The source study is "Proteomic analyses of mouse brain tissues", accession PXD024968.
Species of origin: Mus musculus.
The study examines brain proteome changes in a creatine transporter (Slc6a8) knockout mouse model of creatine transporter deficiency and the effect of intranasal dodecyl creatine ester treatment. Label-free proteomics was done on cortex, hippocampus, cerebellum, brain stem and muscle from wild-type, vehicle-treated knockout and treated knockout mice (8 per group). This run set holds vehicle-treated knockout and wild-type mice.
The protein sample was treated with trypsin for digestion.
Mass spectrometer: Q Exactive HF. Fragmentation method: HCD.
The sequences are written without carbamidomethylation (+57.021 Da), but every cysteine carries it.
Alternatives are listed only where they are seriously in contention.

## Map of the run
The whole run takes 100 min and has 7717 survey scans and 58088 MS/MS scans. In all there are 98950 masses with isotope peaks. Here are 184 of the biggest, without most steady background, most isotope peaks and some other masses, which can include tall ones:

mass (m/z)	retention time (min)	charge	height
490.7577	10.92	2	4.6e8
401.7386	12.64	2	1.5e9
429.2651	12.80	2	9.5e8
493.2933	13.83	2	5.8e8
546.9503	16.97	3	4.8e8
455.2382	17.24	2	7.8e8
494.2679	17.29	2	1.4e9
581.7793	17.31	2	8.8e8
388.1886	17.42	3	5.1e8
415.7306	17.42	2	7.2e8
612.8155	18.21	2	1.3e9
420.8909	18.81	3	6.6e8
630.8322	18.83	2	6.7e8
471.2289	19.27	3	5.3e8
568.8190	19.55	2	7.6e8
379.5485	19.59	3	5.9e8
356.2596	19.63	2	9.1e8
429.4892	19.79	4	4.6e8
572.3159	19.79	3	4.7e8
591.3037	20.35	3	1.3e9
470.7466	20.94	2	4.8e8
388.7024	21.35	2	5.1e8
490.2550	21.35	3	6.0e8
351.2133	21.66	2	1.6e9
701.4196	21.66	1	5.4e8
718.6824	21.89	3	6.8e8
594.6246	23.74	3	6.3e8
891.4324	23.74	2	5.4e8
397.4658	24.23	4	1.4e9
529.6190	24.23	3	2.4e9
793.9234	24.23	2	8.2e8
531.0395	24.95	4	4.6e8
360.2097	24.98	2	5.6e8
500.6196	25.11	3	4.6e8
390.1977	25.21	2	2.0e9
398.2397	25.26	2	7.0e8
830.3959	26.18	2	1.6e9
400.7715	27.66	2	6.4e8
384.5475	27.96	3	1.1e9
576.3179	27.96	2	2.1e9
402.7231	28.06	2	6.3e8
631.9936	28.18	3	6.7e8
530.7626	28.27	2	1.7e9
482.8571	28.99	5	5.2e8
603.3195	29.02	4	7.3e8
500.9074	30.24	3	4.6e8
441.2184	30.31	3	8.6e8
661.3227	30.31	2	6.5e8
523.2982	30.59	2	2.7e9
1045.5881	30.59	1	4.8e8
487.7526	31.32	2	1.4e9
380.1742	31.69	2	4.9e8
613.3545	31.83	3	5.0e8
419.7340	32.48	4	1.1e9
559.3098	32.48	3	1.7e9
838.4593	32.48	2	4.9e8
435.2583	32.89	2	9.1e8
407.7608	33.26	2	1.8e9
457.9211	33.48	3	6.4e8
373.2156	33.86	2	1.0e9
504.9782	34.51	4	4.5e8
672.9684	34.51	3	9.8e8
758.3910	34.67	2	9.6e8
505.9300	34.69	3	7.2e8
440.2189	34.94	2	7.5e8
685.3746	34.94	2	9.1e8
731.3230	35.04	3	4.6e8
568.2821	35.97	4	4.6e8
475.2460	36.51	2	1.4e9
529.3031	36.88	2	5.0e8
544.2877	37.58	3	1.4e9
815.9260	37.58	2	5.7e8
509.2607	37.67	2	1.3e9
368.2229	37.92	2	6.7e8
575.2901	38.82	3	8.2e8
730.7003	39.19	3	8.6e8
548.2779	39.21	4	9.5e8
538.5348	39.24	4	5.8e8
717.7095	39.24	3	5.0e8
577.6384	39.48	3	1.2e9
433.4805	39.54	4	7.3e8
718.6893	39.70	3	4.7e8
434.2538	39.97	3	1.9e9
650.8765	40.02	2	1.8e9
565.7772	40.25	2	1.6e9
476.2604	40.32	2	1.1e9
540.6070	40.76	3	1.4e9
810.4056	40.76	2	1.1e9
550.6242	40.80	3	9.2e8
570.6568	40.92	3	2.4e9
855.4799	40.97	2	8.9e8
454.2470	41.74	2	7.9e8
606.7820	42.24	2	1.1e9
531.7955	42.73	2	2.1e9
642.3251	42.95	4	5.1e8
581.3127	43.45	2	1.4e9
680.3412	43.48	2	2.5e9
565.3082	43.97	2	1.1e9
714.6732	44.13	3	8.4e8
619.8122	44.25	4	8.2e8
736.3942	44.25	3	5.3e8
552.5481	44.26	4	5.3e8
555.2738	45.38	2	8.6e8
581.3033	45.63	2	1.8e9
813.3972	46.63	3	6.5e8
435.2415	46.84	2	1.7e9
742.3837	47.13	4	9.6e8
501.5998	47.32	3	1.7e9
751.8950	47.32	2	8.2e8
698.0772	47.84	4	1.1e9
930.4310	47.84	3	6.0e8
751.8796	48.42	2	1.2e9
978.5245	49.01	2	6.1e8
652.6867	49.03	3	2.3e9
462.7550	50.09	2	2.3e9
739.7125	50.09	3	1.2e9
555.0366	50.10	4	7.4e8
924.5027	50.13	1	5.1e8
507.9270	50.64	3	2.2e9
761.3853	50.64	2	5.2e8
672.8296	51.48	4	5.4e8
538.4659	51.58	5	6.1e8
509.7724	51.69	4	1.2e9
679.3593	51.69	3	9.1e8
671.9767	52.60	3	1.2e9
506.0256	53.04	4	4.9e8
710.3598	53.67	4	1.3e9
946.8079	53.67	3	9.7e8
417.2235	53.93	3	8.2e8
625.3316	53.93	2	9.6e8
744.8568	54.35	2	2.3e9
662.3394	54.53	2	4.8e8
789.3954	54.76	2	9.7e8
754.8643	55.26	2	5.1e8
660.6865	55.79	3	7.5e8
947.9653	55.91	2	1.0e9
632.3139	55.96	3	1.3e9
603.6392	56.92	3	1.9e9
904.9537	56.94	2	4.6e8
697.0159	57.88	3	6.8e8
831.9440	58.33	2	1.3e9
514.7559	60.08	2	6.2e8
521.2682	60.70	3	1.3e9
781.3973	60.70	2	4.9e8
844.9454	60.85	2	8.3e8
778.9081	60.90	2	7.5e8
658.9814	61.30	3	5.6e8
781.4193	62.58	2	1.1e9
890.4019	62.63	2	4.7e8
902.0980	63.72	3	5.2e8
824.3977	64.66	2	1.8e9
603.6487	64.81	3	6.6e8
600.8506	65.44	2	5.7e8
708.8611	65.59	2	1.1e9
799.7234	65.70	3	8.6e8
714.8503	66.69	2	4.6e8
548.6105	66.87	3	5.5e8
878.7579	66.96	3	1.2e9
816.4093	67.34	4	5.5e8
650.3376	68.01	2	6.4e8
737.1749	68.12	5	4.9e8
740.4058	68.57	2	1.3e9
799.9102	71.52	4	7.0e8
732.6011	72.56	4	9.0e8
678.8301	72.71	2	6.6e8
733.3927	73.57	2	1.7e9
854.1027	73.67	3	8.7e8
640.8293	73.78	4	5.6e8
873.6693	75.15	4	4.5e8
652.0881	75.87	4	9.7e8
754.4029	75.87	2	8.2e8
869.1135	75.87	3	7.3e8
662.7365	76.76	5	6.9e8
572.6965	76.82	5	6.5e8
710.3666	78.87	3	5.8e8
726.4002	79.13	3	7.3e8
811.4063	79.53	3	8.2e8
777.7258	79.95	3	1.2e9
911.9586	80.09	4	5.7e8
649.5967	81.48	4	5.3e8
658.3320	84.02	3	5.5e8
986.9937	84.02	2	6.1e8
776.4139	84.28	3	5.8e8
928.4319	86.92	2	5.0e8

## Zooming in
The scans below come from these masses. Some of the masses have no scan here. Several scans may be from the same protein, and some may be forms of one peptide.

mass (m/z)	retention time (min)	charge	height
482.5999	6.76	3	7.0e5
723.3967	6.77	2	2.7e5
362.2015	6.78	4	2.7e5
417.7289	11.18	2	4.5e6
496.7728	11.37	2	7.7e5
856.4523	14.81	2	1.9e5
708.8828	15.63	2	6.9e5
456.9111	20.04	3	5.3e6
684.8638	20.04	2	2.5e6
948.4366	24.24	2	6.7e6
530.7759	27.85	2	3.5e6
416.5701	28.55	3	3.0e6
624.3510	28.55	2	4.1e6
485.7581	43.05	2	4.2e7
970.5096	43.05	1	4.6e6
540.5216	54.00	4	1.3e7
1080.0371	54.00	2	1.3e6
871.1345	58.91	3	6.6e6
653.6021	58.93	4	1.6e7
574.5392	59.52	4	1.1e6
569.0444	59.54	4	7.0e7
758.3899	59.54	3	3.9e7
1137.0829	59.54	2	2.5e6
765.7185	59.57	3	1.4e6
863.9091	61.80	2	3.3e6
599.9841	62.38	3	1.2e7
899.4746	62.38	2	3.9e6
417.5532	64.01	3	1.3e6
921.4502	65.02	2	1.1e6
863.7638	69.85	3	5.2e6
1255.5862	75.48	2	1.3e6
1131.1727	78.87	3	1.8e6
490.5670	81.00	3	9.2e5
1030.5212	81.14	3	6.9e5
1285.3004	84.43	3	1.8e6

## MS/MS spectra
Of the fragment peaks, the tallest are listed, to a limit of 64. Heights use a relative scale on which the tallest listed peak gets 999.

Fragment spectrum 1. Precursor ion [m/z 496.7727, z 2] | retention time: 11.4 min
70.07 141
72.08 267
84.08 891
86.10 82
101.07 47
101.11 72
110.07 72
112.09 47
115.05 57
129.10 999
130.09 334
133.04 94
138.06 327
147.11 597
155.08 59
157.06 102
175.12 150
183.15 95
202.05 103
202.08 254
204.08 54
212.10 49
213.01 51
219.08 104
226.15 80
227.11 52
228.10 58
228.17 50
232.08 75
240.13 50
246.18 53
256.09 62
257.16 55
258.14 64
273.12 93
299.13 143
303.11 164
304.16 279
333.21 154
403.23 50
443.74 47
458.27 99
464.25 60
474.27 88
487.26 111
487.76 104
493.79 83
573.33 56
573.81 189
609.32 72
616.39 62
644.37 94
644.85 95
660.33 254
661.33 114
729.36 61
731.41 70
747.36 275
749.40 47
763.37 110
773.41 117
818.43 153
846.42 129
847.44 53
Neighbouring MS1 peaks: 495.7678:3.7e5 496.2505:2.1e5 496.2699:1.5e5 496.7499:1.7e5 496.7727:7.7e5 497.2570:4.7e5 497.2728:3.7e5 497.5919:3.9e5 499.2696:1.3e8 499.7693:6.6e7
Peak annotations:
147.11 y1 +K
246.18 y2 +V
333.21 y3 +S
749.40 y7
458.27 b4
660.33 b6 +SD
747.36 b7 +S
846.42 b8 +V
129.10 y1-H2O
130.09 y1-NH3
228.17 y2-H2O
227.11 b2-NH3
729.36 b7-H2O
818.43 a8
487.76 parent-H2O++
72.08 imm V
84.08 imm K-NH3
86.10 imm L/I
101.11 imm K
112.09 imm R-NH3
Candidates:
  SRLTSDSVK | 85%
  other | 15%
Source protein: Pyruvate carboxylase, mitochondrial (Pc, Q05920)

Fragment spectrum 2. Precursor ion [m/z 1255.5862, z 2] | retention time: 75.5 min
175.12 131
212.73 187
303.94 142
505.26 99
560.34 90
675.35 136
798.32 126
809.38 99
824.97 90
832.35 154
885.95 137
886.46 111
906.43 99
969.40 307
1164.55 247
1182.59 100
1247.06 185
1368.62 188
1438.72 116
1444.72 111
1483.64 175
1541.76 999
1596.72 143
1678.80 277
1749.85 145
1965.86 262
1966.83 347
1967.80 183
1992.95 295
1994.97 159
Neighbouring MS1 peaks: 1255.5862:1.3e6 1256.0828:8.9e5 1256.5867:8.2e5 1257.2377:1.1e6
Peak annotations:
175.12 y1 +R
1444.72 y11
1541.76 y12 +P
1678.80 y13 +H
1749.85 y14 +A
832.35 b8
969.40 b9 +H
1247.06 parent-NH3++
Candidates:
  CSAEEALAHPFFQEYVVEEVR | 90%
Source protein: Phosphorylase b kinase gamma catalytic chain, skeletal muscle/heart isoform (Phkg1, P07934)

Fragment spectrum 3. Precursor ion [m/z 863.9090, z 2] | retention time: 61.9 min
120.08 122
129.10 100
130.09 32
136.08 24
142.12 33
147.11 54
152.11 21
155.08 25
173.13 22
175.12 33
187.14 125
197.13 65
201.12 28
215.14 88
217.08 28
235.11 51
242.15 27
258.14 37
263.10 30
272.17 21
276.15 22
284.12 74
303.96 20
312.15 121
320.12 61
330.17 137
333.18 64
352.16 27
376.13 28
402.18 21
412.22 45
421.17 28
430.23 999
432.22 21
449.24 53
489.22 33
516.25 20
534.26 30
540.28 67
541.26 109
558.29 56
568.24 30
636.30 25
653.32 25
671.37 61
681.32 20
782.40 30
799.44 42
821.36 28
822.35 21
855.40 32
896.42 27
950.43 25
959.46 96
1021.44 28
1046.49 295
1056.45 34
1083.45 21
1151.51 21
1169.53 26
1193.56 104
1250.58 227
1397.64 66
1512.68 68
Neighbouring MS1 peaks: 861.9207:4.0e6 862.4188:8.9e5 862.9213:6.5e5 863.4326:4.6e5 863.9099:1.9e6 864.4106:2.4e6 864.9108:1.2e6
Peak annotations:
147.11 y1 +K
276.15 y2 +E
333.18 y3 +G
430.23 y4 +P
558.29 y5 +Q
671.37 y6 +L
799.44 y7 +Q
959.46 y8 +C
1046.49 y9 +S
1193.56 y10 +F
1250.58 y11 +G
1397.64 y12 +F
1512.68 y13 +D
215.14 b2 +LT
330.17 b3 +D
534.26 b5 +FG
681.32 b6 +F
1056.45 b9 +SCQ
1169.53 b10 +L
129.10 y1-H2O
130.09 y1-NH3
258.14 y2-H2O
412.22 y4-H2O
540.28 y5-H2O
541.26 y5-NH3
782.40 y7-NH3
197.13 b2-H2O
312.15 b3-H2O
516.25 b5-H2O
1151.51 b10-H2O
187.14 a2
855.40 parent-NH3++
155.08 internal-PG
217.08 internal-TD
235.11 internal-FS
242.15 internal-QL
263.10 internal-DF
284.12 internal-PGE
320.12 internal-DFG
352.16 internal-FGF
376.13 internal-SCQ
402.18 internal-CQL
421.17 internal-TDFG
489.22 internal-SCQL
120.08 imm F
Candidates:
  LTDFGFSCQLQPGEK | 99%
Source protein: Phosphorylase b kinase gamma catalytic chain, skeletal muscle/heart isoform (Phkg1, P07934)

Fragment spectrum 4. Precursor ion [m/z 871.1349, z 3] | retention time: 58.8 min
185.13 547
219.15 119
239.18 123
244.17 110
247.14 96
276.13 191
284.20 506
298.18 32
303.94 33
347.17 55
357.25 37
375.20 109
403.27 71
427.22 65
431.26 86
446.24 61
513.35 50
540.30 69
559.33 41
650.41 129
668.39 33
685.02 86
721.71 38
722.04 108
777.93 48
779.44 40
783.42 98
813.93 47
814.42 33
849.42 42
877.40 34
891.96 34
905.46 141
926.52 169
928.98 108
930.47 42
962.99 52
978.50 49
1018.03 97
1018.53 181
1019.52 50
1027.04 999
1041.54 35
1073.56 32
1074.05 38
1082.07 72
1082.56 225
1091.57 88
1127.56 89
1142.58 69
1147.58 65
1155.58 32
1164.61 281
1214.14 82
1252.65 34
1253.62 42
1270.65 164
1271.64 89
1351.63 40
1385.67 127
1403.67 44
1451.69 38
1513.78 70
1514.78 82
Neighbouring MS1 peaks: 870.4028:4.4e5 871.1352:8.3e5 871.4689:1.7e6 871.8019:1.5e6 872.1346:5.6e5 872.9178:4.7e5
Peak annotations:
244.17 y2 +PK
357.25 y3 +I
513.35 y4 +R
650.41 y5 +H
779.44 y6 +E
926.52 y7 +F
1041.54 y8 +D
1142.58 y9 +T
1270.65 y10 +Q
1385.67 y11 +D
1513.78 y12 +K
813.93 y13++ +L
928.98 y15++ +TE
978.50 y16++ +V
1027.04 y17++ +P
1164.61 y19++ +FQ
1214.14 y20++ +V
185.13 b2 +AL
284.20 b3 +V
431.26 b4 +F
559.33 b5 +Q
1252.65 y10-H2O
1253.62 y10-NH3
1018.03 y17-H2O++
1018.53 y17-NH3++
1082.07 y18-H2O++
1082.56 y18-NH3++
1155.58 y19-H2O++
403.27 a4
219.15 internal-VF-CO
247.14 internal-VF
276.13 internal-FQ
298.18 internal-PVT
375.20 internal-VFQ
427.22 internal-PVTE
540.30 internal-PVTEL
668.39 internal-PVTELK
1514.78 y12 13C
Candidates:
  ALVFQPVTELKDQTDFEHRIPK | 99%
Source protein: ATP-dependent 6-phosphofructokinase, muscle type (Pfkm, P47857)

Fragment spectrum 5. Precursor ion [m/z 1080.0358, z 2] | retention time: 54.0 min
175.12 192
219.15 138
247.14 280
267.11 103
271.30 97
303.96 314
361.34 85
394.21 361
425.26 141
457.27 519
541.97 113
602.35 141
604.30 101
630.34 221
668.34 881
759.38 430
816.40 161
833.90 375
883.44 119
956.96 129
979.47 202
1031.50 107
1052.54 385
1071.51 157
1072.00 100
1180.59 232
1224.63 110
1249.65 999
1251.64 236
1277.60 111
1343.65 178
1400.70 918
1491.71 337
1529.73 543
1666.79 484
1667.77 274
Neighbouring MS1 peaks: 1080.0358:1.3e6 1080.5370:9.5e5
Peak annotations:
175.12 y1 +R
425.26 y3 +HI
668.34 y6 +GGE
1052.54 y10
1180.59 y11 +Q
1343.65 y12 +Y
1400.70 y13 +G
1529.73 y14 +E
1666.79 y15 +H
833.90 y15++
883.44 y16++ +V
956.96 y17++ +F
247.14 b2 +VF
394.21 b3 +F
630.34 b5 +VH
759.38 b6 +E
816.40 b7 +G
979.47 b8 +Y
1491.71 b13
219.15 a2
602.35 a5
1071.51 parent-NH3++
267.11 internal-HE
Candidates:
  VFFVHEGYQGLVDGGEHIR | 99%
Source protein: ATP-dependent 6-phosphofructokinase, muscle type (Pfkm, P47857)

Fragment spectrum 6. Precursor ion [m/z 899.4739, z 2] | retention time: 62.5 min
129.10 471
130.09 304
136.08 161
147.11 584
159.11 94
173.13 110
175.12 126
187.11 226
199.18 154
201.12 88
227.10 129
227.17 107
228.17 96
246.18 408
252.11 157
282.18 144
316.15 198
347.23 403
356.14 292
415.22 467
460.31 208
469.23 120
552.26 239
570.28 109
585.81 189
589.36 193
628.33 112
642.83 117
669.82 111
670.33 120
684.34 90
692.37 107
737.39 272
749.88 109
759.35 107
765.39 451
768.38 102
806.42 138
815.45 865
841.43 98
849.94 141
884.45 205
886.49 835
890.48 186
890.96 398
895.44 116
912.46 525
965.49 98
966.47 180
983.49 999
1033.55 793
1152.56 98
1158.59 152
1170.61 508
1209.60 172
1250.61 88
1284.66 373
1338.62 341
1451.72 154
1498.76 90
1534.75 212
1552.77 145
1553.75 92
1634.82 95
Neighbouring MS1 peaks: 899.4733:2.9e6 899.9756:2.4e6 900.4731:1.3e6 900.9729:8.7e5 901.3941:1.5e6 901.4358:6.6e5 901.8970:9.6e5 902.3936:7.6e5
Peak annotations:
147.11 y1 +K
246.18 y2 +V
347.23 y3 +T
460.31 y4 +L
589.36 y5 +E
815.45 y7 +PE
886.49 y8 +A
1033.55 y9 +F
1170.61 y10 +H
585.81 y10++
1284.66 y11 +N
642.83 y11++
692.37 y12++ +V
1498.76 y13 +D
749.88 y13++
806.42 y14++ +L
849.94 y15++ +S
187.11 b2 +VS
415.22 b4 +LD
628.33 b6 +VN
765.39 b7 +H
912.46 b8 +F
983.49 b9 +A
1209.60 b11 +PE
1338.62 b12 +E
669.82 b12++
1451.72 b13 +L
1552.77 b14 +T
129.10 y1-H2O
130.09 y1-NH3
228.17 y2-H2O
841.43 y15-NH3++
282.18 b3-H2O
895.44 b8-NH3
965.49 b9-H2O
966.47 b9-NH3
1534.75 b14-H2O
1634.82 b15-NH3
159.11 a2
737.39 a7
890.48 parent-H2O++
890.96 parent-NH3++
173.13 internal-SL-CO
201.12 internal-SL
227.10 internal-PE
252.11 internal-NH
316.15 internal-SLD
356.14 internal-PEE
469.23 internal-PEEL
570.28 internal-PEELT
Candidates:
  VSLDVNHFAPEELTVK | 99%
Source protein: Heat shock protein beta-1 (Hspb1, P14602)

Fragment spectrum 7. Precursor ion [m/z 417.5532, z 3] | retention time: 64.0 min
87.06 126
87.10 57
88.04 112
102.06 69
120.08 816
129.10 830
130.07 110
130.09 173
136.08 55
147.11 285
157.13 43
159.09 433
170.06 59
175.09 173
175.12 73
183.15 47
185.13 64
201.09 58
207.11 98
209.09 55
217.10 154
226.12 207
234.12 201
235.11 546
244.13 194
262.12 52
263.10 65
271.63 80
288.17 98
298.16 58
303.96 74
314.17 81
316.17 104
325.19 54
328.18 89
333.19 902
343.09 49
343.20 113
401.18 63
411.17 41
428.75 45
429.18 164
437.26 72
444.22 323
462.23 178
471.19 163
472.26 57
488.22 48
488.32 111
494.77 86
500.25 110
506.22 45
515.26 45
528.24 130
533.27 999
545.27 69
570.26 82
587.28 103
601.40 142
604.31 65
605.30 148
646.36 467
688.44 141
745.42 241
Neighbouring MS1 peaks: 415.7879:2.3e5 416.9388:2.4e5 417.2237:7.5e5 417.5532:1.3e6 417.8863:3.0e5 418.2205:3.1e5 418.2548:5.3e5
Peak annotations: none
Candidates: unidentified
Part of the spectrum fits: NFDKVLAEWK, 3+, precursor 417.22. Ions: y1 147.11, b2 262.12, y2 333.19, y3 462.23, y4 533.27, b5 604.31, y5 646.36, y6 745.42

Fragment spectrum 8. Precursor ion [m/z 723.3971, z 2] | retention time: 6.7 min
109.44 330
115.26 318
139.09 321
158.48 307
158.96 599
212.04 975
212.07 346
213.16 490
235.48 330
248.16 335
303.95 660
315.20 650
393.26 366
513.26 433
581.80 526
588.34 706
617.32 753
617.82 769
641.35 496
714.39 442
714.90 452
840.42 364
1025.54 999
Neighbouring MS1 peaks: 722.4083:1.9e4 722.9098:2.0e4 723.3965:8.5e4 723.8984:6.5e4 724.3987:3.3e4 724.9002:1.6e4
Peak annotations:
248.16 y2 +TK
588.34 y6
840.42 y8 +DH
1025.54 y10 +GK
513.26 y10++
581.80 y11++ +H
617.32 y12++ +A
213.16 b2 +VI
641.35 b13-H2O++
714.39 parent-H2O++
617.82 y12++ 13C
Candidates:
  VIAHGKDHPTAATK | 90%
Source protein: Pyruvate carboxylase, mitochondrial (Pc, Q05920)

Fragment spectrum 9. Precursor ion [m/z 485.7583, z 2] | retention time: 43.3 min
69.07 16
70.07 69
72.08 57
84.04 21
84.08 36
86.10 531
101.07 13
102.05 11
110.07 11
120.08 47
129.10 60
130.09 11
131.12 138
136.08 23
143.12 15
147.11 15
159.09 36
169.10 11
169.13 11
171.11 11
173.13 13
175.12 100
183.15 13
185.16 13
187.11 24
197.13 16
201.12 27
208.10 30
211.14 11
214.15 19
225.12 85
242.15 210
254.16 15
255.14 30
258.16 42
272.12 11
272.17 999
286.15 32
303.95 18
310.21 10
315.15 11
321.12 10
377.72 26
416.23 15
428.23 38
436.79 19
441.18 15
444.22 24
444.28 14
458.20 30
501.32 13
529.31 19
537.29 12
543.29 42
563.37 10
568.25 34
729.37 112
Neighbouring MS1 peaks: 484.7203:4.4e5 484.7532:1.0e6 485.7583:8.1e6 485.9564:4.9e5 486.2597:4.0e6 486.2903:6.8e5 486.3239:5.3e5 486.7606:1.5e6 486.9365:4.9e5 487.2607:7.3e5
Peak annotations:
175.12 y1 +R
272.17 y2 +P
444.22 y4 +GD
543.29 y5 +V
729.37 y6 +W
242.15 b2 +IQ
428.23 b3 +W
254.16 y2-H2O
255.14 y2-NH3
225.12 b2-NH3
214.15 a2
258.16 internal-WV-CO
286.15 internal-WV
315.15 internal-QW
458.20 internal-WVGD
70.07 imm P
72.08 imm V
84.04 imm Q-NH3
86.10 imm L/I
101.07 imm Q
159.09 imm W
Candidates:
  IQWVGDPR | 99%
Source protein: Myelin protein P0 (Mpz, P27573)

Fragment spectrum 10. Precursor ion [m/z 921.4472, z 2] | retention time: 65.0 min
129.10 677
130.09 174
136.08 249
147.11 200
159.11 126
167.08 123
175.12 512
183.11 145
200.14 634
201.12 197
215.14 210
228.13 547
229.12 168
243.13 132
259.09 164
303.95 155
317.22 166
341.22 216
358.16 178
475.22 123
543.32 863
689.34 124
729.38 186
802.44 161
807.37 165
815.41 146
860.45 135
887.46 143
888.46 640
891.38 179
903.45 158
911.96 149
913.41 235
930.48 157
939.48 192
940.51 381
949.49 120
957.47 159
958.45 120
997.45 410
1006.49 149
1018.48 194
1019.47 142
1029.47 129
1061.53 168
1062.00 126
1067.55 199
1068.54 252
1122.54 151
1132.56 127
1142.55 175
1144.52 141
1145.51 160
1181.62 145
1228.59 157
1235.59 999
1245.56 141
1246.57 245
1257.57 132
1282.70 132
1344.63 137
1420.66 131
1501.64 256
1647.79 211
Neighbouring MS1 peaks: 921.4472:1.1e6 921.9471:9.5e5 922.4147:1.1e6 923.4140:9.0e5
Peak annotations:
175.12 y1 +R
997.45 y8
1144.52 y9 +F
1245.56 y10 +T
1344.63 y11 +V
940.51 b8
1647.79 b14-H2O
136.08 imm Y
Candidates:
  GKYFVTFPYPYMNGR isolated at M+2 | 45%
  MPENVASRSGAPTAGPGSR | 15%
  KGYFVTFPYPYMNGR isolated at M+2 | 10%
  other | 30%
Source protein: Leucine--tRNA ligase, cytoplasmic (Lars1, Q8BMJ2), if the peptide is right

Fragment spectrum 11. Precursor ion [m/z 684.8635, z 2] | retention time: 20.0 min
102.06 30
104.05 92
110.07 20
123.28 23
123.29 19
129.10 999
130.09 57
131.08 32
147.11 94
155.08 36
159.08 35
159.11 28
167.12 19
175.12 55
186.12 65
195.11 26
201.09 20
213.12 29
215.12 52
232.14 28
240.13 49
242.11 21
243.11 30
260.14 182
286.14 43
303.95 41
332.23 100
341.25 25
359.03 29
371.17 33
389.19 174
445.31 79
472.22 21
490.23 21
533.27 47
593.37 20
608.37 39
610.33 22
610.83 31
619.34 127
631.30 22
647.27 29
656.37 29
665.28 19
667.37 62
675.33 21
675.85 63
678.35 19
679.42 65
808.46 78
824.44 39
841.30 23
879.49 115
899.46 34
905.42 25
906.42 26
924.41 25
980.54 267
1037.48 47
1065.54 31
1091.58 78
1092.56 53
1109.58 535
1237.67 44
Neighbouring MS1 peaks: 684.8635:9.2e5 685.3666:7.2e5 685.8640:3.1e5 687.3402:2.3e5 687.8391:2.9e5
Peak annotations:
147.11 y1 +K
332.23 y3 +GK
445.31 y4 +L
608.37 y5 +Y
679.42 y6 +A
808.46 y7 +E
879.49 y8 +A
980.54 y9 +T
1109.58 y10 +E
1237.67 y11 +K
619.34 y11++
260.14 b2 +MK
389.19 b3 +E
490.23 b4 +T
924.41 b8
129.10 y1-H2O
130.09 y1-NH3
1091.58 y10-H2O
1092.56 y10-NH3
610.33 y11-H2O++
610.83 y11-NH3++
243.11 b2-NH3
371.17 b3-H2O
472.22 b4-H2O
186.12 internal-GK
201.09 internal-AE
102.06 imm E
104.05 imm M
Candidates:
  MKETAEAYLGKK | 99%
Source protein: Endoplasmic reticulum chaperone BiP (Hspa5, P20029)

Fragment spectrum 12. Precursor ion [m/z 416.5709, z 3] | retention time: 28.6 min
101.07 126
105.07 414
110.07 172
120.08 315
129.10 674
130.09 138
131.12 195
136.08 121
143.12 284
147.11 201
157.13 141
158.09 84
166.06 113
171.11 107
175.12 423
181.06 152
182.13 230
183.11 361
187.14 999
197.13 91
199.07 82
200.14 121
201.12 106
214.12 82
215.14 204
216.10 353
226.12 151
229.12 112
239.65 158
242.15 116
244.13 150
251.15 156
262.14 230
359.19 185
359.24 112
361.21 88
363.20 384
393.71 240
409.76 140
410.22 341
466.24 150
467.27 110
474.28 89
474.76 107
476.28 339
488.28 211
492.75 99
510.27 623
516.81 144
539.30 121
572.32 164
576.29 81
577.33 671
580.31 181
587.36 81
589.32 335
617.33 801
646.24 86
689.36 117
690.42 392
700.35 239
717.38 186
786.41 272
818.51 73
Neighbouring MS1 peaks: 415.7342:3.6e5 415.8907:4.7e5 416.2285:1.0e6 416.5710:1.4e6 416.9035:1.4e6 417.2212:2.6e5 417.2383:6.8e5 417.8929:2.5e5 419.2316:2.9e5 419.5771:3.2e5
Peak annotations:
175.12 y1 +R
363.20 y3 +TS
476.28 y4 +L
577.33 y5 +T
690.42 y6 +L
818.51 y7 +K
409.76 y7++
467.27 y8++ +D
516.81 y9++ +V
216.10 b2 +SQ
158.09 y1-NH3
572.32 y10-NH3++
199.07 b2-NH3
101.07 imm Q
Candidates:
  SQVDKLTLTSR | 99%
Source protein: Ornithine aminotransferase, mitochondrial (Oat, P29758)

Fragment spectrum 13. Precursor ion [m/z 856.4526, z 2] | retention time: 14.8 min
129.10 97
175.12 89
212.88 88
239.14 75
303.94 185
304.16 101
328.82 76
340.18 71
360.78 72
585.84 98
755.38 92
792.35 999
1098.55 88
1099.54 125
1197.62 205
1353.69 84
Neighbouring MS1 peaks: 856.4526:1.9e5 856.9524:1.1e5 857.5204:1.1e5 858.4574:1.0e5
Peak annotations:
175.12 y1 +R
304.16 y2 +E
755.38 y6
1098.55 y9 +EIT
1197.62 y10 +V
1353.69 y12 +GV
Candidates:
  TKEGVVEITGKHEER | 90%
Source protein: Heat shock protein beta-1 (Hspb1, P14602)

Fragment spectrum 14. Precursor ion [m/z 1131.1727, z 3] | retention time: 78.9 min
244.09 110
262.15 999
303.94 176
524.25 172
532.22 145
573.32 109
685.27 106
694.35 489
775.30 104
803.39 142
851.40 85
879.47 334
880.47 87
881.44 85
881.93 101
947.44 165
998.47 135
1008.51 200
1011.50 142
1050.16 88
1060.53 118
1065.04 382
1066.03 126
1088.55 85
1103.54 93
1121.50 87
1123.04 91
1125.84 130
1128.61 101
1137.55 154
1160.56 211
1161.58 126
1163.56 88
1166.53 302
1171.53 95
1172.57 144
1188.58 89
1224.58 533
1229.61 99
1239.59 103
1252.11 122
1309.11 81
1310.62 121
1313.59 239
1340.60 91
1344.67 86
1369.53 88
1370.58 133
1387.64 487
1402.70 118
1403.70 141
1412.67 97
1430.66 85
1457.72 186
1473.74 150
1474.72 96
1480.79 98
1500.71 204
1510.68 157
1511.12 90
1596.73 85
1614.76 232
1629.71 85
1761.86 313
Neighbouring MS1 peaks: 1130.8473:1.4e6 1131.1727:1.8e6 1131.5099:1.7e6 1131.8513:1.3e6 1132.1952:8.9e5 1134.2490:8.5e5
Peak annotations:
262.15 y2 +SR
524.25 y4 +FD
694.35 y6 +GI
879.47 y8 +GK
1008.51 y9 +E
1137.55 y10 +E
1224.58 y11 +S
1387.64 y12 +Y
1500.71 y13 +L
1614.76 y14 +N
1761.86 y15 +F
881.44 y15++
1011.50 y17++ +FI
1309.11 y22++
1430.66 y24++ +NE
1510.68 y25++ +C
244.09 b2 +NE
532.22 b4 +KC
775.30 b6 +NE
1596.73 y14-H2O
1340.60 b22-H2O++
881.93 y15++ 13C
Candidates:
  NEKCNEN[Deamidated]YTTDFIFNLYSEEGKGIFDSR | 40%
  NEKCNENYTTDFIFN[Deamidated]LYSEEGKGIFDSR | 15%
  other | 45%
The fragments leave the site open.
Source protein: ATP-dependent 6-phosphofructokinase, muscle type (Pfkm, P47857), if the peptide is right

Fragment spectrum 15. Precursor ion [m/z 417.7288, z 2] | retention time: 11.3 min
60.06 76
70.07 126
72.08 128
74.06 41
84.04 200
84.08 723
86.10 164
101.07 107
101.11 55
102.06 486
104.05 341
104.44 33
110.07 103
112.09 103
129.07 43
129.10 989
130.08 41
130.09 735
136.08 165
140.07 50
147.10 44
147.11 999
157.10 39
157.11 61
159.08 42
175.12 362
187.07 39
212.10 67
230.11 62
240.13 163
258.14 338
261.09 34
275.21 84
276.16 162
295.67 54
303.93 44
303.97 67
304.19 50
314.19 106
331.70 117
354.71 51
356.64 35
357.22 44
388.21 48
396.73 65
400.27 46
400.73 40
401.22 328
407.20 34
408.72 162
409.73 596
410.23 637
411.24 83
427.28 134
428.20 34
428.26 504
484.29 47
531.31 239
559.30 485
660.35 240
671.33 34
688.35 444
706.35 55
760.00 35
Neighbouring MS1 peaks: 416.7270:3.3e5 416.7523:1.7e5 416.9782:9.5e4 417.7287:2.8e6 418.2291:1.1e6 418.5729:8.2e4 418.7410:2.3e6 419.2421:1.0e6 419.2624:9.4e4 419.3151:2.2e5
Peak annotations:
147.11 y1 +K
276.16 y2 +E
407.20 y3 +M
357.22 b3 +RLS
428.26 b4 +A
559.30 b5 +M
688.35 b6 +E
129.10 y1-H2O
130.09 y1-NH3
258.14 y2-H2O
411.24 b4-NH3
400.27 a4
531.31 a5
660.35 a6
408.72 parent-H2O++
84.04 imm E-H2O
84.08 imm K-NH3
86.10 imm L/I
101.11 imm K
102.06 imm E
104.05 imm M
112.09 imm R-NH3
Candidates:
  RLSAMEK | 95%
Source protein: Myelin protein P0 (Mpz, P27573)

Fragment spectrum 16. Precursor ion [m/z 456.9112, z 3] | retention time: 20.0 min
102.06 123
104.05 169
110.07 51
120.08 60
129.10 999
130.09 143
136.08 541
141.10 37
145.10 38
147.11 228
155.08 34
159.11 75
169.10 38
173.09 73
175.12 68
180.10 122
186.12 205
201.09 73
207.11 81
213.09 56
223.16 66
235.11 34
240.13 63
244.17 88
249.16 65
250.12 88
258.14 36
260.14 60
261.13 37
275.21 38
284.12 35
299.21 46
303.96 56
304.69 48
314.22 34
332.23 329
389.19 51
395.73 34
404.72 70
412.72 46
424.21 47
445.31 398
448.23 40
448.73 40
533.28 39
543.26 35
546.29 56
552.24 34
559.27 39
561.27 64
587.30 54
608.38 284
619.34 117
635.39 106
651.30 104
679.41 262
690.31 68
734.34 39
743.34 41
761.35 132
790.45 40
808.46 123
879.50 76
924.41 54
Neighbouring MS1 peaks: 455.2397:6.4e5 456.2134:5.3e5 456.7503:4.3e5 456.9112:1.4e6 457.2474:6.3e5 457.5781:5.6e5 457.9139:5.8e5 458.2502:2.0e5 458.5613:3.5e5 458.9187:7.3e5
Same neutral mass as scan 11, in a different charge state and at about the same time. The peaks in common include scan 11's y1, y3, y4, y5, y6, y7, y8 and y11++.
Peak annotations:
147.11 y1 +K
275.21 y2 +K
332.23 y3 +G
445.31 y4 +L
223.16 y4++
608.38 y5 +Y
304.69 y5++
679.41 y6 +A
808.46 y7 +E
879.50 y8 +A
619.34 y11++ +KET
260.14 b2 +MK
389.19 b3 +E
561.27 b5 +TA
690.31 b6 +E
761.35 b7 +A
924.41 b8 +Y
129.10 y1-H2O
130.09 y1-NH3
314.22 y3-H2O
790.45 y7-H2O
395.73 y7-H2O++
546.29 y10-H2O++
543.26 b5-H2O
743.34 b7-H2O
533.28 a5
145.10 internal-TA-CO
155.08 internal-TA-H2O
173.09 internal-TA
186.12 internal-GK
201.09 internal-AE
207.11 internal-AY-CO
235.11 internal-AY
299.21 internal-LGK
102.06 imm E
104.05 imm M
136.08 imm Y
Candidates:
  MKETAEAYLGKK | 99%
Source protein: Endoplasmic reticulum chaperone BiP (Hspa5, P20029)

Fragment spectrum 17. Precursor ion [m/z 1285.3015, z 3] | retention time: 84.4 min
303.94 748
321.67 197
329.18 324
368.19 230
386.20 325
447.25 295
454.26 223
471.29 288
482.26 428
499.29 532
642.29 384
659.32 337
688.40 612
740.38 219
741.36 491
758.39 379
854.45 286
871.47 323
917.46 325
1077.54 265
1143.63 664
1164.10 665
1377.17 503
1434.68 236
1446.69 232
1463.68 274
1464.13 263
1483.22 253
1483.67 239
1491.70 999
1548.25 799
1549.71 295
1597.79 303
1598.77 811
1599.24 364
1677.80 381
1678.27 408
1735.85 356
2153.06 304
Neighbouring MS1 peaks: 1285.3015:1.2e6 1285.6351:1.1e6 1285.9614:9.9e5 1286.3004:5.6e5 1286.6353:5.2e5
Peak annotations:
447.25 y4
688.40 y6 +LQ
917.46 y8 +ND
1143.63 y10 +LL
1377.17 y25++
1434.68 y26++ +D
1491.70 y28++ +GG
1548.25 y29++ +I
1597.79 y30++ +V
1677.80 y31++ +C
386.20 b4
499.29 b5 +L
659.32 b6 +C
758.39 b7 +V
871.47 b8 +I
368.19 b4-H2O
482.26 b5-NH3
642.29 b6-NH3
740.38 b7-H2O
741.36 b7-NH3
854.45 b8-NH3
471.29 a5
329.18 internal-ITN
Candidates:
  GITNLCVIGGDGSLTGADTFRSEWSDLLNDLQKDGK isolated at M+1 | 90%
Source protein: ATP-dependent 6-phosphofructokinase, muscle type (Pfkm, P47857)

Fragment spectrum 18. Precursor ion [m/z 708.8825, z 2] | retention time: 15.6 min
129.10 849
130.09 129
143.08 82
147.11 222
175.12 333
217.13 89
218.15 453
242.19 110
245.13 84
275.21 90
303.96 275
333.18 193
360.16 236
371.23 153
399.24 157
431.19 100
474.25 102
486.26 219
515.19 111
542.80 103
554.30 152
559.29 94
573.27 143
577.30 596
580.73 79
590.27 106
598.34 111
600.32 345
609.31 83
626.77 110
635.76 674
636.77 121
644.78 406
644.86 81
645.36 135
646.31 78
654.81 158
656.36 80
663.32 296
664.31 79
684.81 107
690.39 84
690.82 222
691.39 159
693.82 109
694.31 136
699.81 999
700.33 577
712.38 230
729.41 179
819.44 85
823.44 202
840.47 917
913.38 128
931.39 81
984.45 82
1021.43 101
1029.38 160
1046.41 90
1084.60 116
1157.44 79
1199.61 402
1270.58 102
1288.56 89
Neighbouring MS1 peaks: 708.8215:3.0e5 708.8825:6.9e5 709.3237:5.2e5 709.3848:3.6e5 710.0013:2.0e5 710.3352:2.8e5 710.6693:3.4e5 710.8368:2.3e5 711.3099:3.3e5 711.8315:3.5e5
Peak annotations: none
Candidates: no confident match

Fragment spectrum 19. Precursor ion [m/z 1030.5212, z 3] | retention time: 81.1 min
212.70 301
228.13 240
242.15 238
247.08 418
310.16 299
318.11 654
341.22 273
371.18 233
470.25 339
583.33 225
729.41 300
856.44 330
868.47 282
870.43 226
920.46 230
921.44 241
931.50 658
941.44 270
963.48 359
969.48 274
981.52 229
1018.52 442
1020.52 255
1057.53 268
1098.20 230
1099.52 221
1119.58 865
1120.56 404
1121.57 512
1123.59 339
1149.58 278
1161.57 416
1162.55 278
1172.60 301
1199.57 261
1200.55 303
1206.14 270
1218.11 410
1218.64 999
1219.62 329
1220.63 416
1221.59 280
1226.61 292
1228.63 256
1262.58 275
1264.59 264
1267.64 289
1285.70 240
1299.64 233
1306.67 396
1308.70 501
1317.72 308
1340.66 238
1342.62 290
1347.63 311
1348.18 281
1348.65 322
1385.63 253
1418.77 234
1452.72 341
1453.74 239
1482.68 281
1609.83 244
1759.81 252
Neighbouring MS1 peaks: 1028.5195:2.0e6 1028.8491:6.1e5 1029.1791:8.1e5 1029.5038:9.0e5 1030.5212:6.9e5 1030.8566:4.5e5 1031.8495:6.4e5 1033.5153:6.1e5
Peak annotations:
931.50 y8
1018.52 y9 +S
1119.58 y10 +T
1218.64 y11 +V
1317.72 y12 +V
1418.77 y13 +T
1161.57 y19++
1218.11 y20++ +L
1267.64 y21++ +V
1452.72 y24++ +PLC
1057.53 b10
318.11 internal-MEG
371.18 internal-PLC
470.25 internal-PLCV
583.33 internal-PLCVL
Candidates:
  GQPLCVLSAMK[Biotin]METVVTSPMEGTIRK | 25%
  other | 75%
Source protein: Pyruvate carboxylase, mitochondrial (Pc, Q05920), if the peptide is right

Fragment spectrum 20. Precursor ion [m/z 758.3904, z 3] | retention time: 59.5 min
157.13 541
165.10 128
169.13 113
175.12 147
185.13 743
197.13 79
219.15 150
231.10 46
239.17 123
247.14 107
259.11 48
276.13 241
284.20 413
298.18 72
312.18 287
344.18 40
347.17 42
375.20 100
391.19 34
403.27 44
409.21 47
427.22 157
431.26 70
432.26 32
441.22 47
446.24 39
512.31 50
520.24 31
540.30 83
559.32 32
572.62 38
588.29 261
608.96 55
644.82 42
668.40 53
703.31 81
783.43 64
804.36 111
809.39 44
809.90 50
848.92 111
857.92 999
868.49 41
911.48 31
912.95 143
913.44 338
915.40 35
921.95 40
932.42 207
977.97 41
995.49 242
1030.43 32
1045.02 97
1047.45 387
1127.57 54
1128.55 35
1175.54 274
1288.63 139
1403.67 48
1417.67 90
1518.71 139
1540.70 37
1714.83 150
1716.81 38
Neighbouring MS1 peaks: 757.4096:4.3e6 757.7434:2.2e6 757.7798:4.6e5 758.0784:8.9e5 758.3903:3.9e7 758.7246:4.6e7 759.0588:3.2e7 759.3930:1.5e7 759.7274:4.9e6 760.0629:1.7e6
Compared with scan 4, this peptide measures about 338.23 Da lighter. The peaks in common include scan 4's b2, b3, b4 and b5. Shifted by that mass: scan 4's y4 to 175.12 (y1 here), y5 to 312.18 (y2 here), y7 to 588.29 (y4 here), y8 to 703.31 (y5 here), y9 to 804.36 (y6 here).
Peak annotations:
175.12 y1 +R
312.18 y2 +H
441.22 y3 +E
588.29 y4 +F
703.31 y5 +D
804.36 y6 +T
932.42 y7 +Q
1047.45 y8 +D
1175.54 y9 +K
1288.63 y10 +L
644.82 y10++
1417.67 y11 +E
1518.71 y12 +T
809.39 y13++ +V
1714.83 y14 +P
857.92 y14++
921.95 y15++ +Q
995.49 y16++ +F
1045.02 y17++ +V
185.13 b2 +AL
284.20 b3 +V
431.26 b4 +F
559.32 b5 +Q
915.40 y7-NH3
1030.43 y8-NH3
848.92 y14-H2O++
912.95 y15-H2O++
913.44 y15-NH3++
157.13 a2
403.27 a4
169.13 internal-PV-CO
197.13 internal-PV
219.15 internal-VF-CO
231.10 internal-TE
247.14 internal-VF
276.13 internal-FQ
298.18 internal-PVT
344.18 internal-TEL
375.20 internal-VFQ
427.22 internal-PVTE
540.30 internal-PVTEL
668.40 internal-PVTELK
809.90 y13++ 13C
Candidates:
  ALVFQPVTELKDQTDFEHR | 99%
Source protein: ATP-dependent 6-phosphofructokinase, muscle type (Pfkm, P47857)

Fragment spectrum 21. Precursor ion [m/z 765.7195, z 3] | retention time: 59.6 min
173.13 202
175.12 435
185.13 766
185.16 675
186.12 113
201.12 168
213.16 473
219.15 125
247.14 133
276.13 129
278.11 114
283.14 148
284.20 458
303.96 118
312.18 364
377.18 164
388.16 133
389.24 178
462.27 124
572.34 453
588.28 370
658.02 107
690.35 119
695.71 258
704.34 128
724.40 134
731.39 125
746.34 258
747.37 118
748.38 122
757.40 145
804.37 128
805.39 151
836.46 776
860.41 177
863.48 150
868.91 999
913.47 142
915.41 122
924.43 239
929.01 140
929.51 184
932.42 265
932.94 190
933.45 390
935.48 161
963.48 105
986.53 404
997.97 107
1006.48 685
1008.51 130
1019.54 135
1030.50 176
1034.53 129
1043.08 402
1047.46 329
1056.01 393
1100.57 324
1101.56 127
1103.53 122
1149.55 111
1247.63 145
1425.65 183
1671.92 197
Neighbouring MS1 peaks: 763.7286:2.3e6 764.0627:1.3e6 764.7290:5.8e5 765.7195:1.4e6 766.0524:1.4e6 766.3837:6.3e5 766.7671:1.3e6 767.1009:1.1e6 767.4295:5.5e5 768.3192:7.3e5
Compared with scan 20, the neutral mass is about 21.99 Da heavier. Shared peaks include scan 20's b2, b3, y1, y2, y4, y6, y7 and y8. Moved by the same mass, divided by the ion's charge: that scan's y14++ to 868.91, y15++ to 932.94, y16++ to 1006.48, y17++ to 1056.01.
Peak annotations:
175.12 y1 +R
312.18 y2 +H
588.28 y4 +FE
804.37 y6 +TD
932.42 y7 +Q
1047.46 y8 +D
868.91 y14++
932.94 y15++ +Q
1006.48 y16++ +F
1056.01 y17++ +V
704.34 y17+++
185.13 b2 +AL
284.20 b3 +V
860.41 y14-NH3++
924.43 y15-NH3++
997.97 y16-NH3++
933.45 y15++ 13C
Candidates:
  ALVFQPVTELKDQTDFEHR, carrying a sodium ion in place of a proton (+21.982 Da) at an undetermined site | 90%
Source protein: ATP-dependent 6-phosphofructokinase, muscle type (Pfkm, P47857)

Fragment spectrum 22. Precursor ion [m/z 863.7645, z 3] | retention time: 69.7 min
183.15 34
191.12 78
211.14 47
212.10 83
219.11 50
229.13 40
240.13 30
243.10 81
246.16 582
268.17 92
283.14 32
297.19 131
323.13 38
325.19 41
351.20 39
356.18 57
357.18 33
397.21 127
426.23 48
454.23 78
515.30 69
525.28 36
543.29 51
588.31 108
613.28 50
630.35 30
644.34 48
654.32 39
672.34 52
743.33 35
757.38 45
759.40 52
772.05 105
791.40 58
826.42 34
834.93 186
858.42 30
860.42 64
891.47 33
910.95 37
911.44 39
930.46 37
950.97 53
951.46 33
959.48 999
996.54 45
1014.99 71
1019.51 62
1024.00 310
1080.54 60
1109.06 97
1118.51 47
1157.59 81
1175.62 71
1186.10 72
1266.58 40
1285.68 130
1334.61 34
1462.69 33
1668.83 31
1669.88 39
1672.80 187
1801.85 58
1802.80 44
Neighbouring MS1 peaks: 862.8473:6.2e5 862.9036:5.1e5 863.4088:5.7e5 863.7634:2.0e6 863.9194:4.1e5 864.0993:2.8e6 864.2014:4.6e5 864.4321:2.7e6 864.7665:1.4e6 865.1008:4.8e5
Peak annotations:
246.16 y2 +AR
1019.51 y9
1175.62 y10 +R
588.31 y10++
860.42 y15++
910.95 y16++ +T
959.48 y17++ +P
1024.00 y18++ +E
1080.54 y19++ +L
1109.06 y20++ +G
1157.59 y21++ +P
772.05 y21+++
1186.10 y22++ +G
219.11 b2 +AF
543.29 b6
672.34 b7 +E
229.13 y2-NH3
950.97 y17-NH3++
1014.99 y18-H2O++
525.28 b6-H2O
654.32 b7-H2O
191.12 a2
515.30 a6
644.34 a7
212.10 internal-GPG
268.17 internal-PGL
325.19 internal-GPGL
397.21 internal-PGLE
Candidates:
  AFGPGLEPTGCIVDRPAEFTIDAR | 90%
Source protein: Filamin-C (Flnc, Q8VHX6)

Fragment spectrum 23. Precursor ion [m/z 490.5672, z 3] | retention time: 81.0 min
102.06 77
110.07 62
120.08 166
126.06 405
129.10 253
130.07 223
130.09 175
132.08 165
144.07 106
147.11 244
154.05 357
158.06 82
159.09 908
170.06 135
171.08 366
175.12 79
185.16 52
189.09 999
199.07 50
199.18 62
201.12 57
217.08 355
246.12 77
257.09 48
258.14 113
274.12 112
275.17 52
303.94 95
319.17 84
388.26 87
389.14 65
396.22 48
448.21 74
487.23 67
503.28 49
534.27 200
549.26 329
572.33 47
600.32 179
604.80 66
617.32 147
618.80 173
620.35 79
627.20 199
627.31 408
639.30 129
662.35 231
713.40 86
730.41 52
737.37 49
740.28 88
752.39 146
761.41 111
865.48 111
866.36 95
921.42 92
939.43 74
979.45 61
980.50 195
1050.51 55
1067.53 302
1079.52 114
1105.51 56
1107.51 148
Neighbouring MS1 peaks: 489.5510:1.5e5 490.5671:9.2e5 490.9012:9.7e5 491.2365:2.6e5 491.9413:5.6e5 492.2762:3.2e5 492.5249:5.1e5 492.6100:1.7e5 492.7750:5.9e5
Peak annotations:
147.11 y1 +K
275.17 y2 +Q
388.26 y3 +L
503.28 y4 +D
617.32 y5 +N
730.41 y6 +L
980.50 y8 +D[Cation:Na]L
1067.53 y9 +S
534.27 y9++
627.31 y10++ +W
217.08 b2 +SE
627.20 b5 +WSD[Cation:Na]
740.28 b6 +L
129.10 y1-H2O
130.09 y1-NH3
258.14 y2-NH3
1050.51 y9-NH3
618.80 y10-NH3++
199.07 b2-H2O
189.09 a2
246.12 internal-WS-CO
274.12 internal-WS
102.06 imm E
159.09 imm W
Candidates:
  SEWSDLLNDLQK with a sodium ion in place of a proton (+21.982 Da); the site is not settled | 90%
Source protein: ATP-dependent 6-phosphofructokinase, muscle type (Pfkm, P47857)

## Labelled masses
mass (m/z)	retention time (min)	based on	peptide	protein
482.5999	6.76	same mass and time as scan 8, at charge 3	VIAHGKDHPTAATK	Pc
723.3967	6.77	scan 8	VIAHGKDHPTAATK	Pc
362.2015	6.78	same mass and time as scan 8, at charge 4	VIAHGKDHPTAATK	Pc
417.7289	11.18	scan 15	RLSAMEK	Mpz
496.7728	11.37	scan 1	SRLTSDSVK	Pc
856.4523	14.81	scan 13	TKEGVVEITGKHEER	Hspb1
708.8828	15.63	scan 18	unassigned	-
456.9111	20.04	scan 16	MKETAEAYLGKK	Hspa5
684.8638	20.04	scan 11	MKETAEAYLGKK	Hspa5
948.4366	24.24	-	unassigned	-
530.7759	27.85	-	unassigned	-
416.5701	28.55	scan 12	SQVDKLTLTSR	Oat
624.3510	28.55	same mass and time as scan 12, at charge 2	SQVDKLTLTSR	Oat
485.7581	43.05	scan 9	IQWVGDPR	Mpz
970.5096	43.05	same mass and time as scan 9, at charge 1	IQWVGDPR	Mpz
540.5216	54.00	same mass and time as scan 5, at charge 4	VFFVHEGYQGLVDGGEHIR	Pfkm
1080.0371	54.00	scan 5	VFFVHEGYQGLVDGGEHIR	Pfkm
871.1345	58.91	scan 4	ALVFQPVTELKDQTDFEHRIPK	Pfkm
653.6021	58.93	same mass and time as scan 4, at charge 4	ALVFQPVTELKDQTDFEHRIPK	Pfkm
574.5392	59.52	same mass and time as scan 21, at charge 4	ALVFQPVTELKDQTDFEHR with a sodium ion in place of a proton (+21.982 Da) (unlocalised)	Pfkm
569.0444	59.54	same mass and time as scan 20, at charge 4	ALVFQPVTELKDQTDFEHR	Pfkm
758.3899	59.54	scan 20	ALVFQPVTELKDQTDFEHR	Pfkm
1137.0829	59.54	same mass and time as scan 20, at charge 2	ALVFQPVTELKDQTDFEHR	Pfkm
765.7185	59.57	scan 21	ALVFQPVTELKDQTDFEHR + a sodium ion in place of a proton (+21.982 Da) (site open)	Pfkm
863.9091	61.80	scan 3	LTDFGFSCQLQPGEK	Phkg1
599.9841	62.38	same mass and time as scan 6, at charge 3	VSLDVNHFAPEELTVK	Hspb1
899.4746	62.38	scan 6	VSLDVNHFAPEELTVK	Hspb1
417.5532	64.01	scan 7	unassigned	-
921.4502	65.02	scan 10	GKYFVTFPYPYMNGR isolated at M+2 (only a guess)	Lars1, if the peptide is right
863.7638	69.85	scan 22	AFGPGLEPTGCIVDRPAEFTIDAR	Flnc
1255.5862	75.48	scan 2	CSAEEALAHPFFQEYVVEEVR	Phkg1
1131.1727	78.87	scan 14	NEKCNEN[Deamidated]YTTDFIFNLYSEEGKGIFDSR (only a guess)	Pfkm, if the peptide is right
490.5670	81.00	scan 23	SEWSDLLNDLQK + a sodium ion in place of a proton (+21.982 Da) (site open)	Pfkm
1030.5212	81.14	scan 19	GQPLCVLSAMK[Biotin]METVVTSPMEGTIRK (only a guess)	Pc, if the peptide is right
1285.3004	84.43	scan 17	GITNLCVIGGDGSLTGADTFRSEWSDLLNDLQKDGK isolated at M+1	Pfkm

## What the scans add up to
- Scans 1 and 8: 2 peptides of Pyruvate carboxylase, mitochondrial (Pc, Q05920). These scans cover residues 289-297 and 429-442 of its 1178 residues. Scan 19 may belong here too.
- Scans 2 and 3: 2 peptides of Phosphorylase b kinase gamma catalytic chain, skeletal muscle/heart isoform (Phkg1, P07934). These scans cover residues 166-180 and 277-297 of its 388 residues.
- Scans 4, 5, 17, 20, 21 and 23: 5 peptides of ATP-dependent 6-phosphofructokinase, muscle type (Pfkm, P47857). These scans cover residues 48-66, 109-144 and 717-738 of its 780 residues. Scan 14 may belong here too.
- Scans 6 and 13: 2 peptides of Heat shock protein beta-1 (Hspb1, P14602). These scans cover residues 101-131 of its 209 residues.
- Scans 9 and 15: 2 peptides of Myelin protein P0 (Mpz, P27573). These scans cover residues 99-106 and 193-199 of its 248 residues.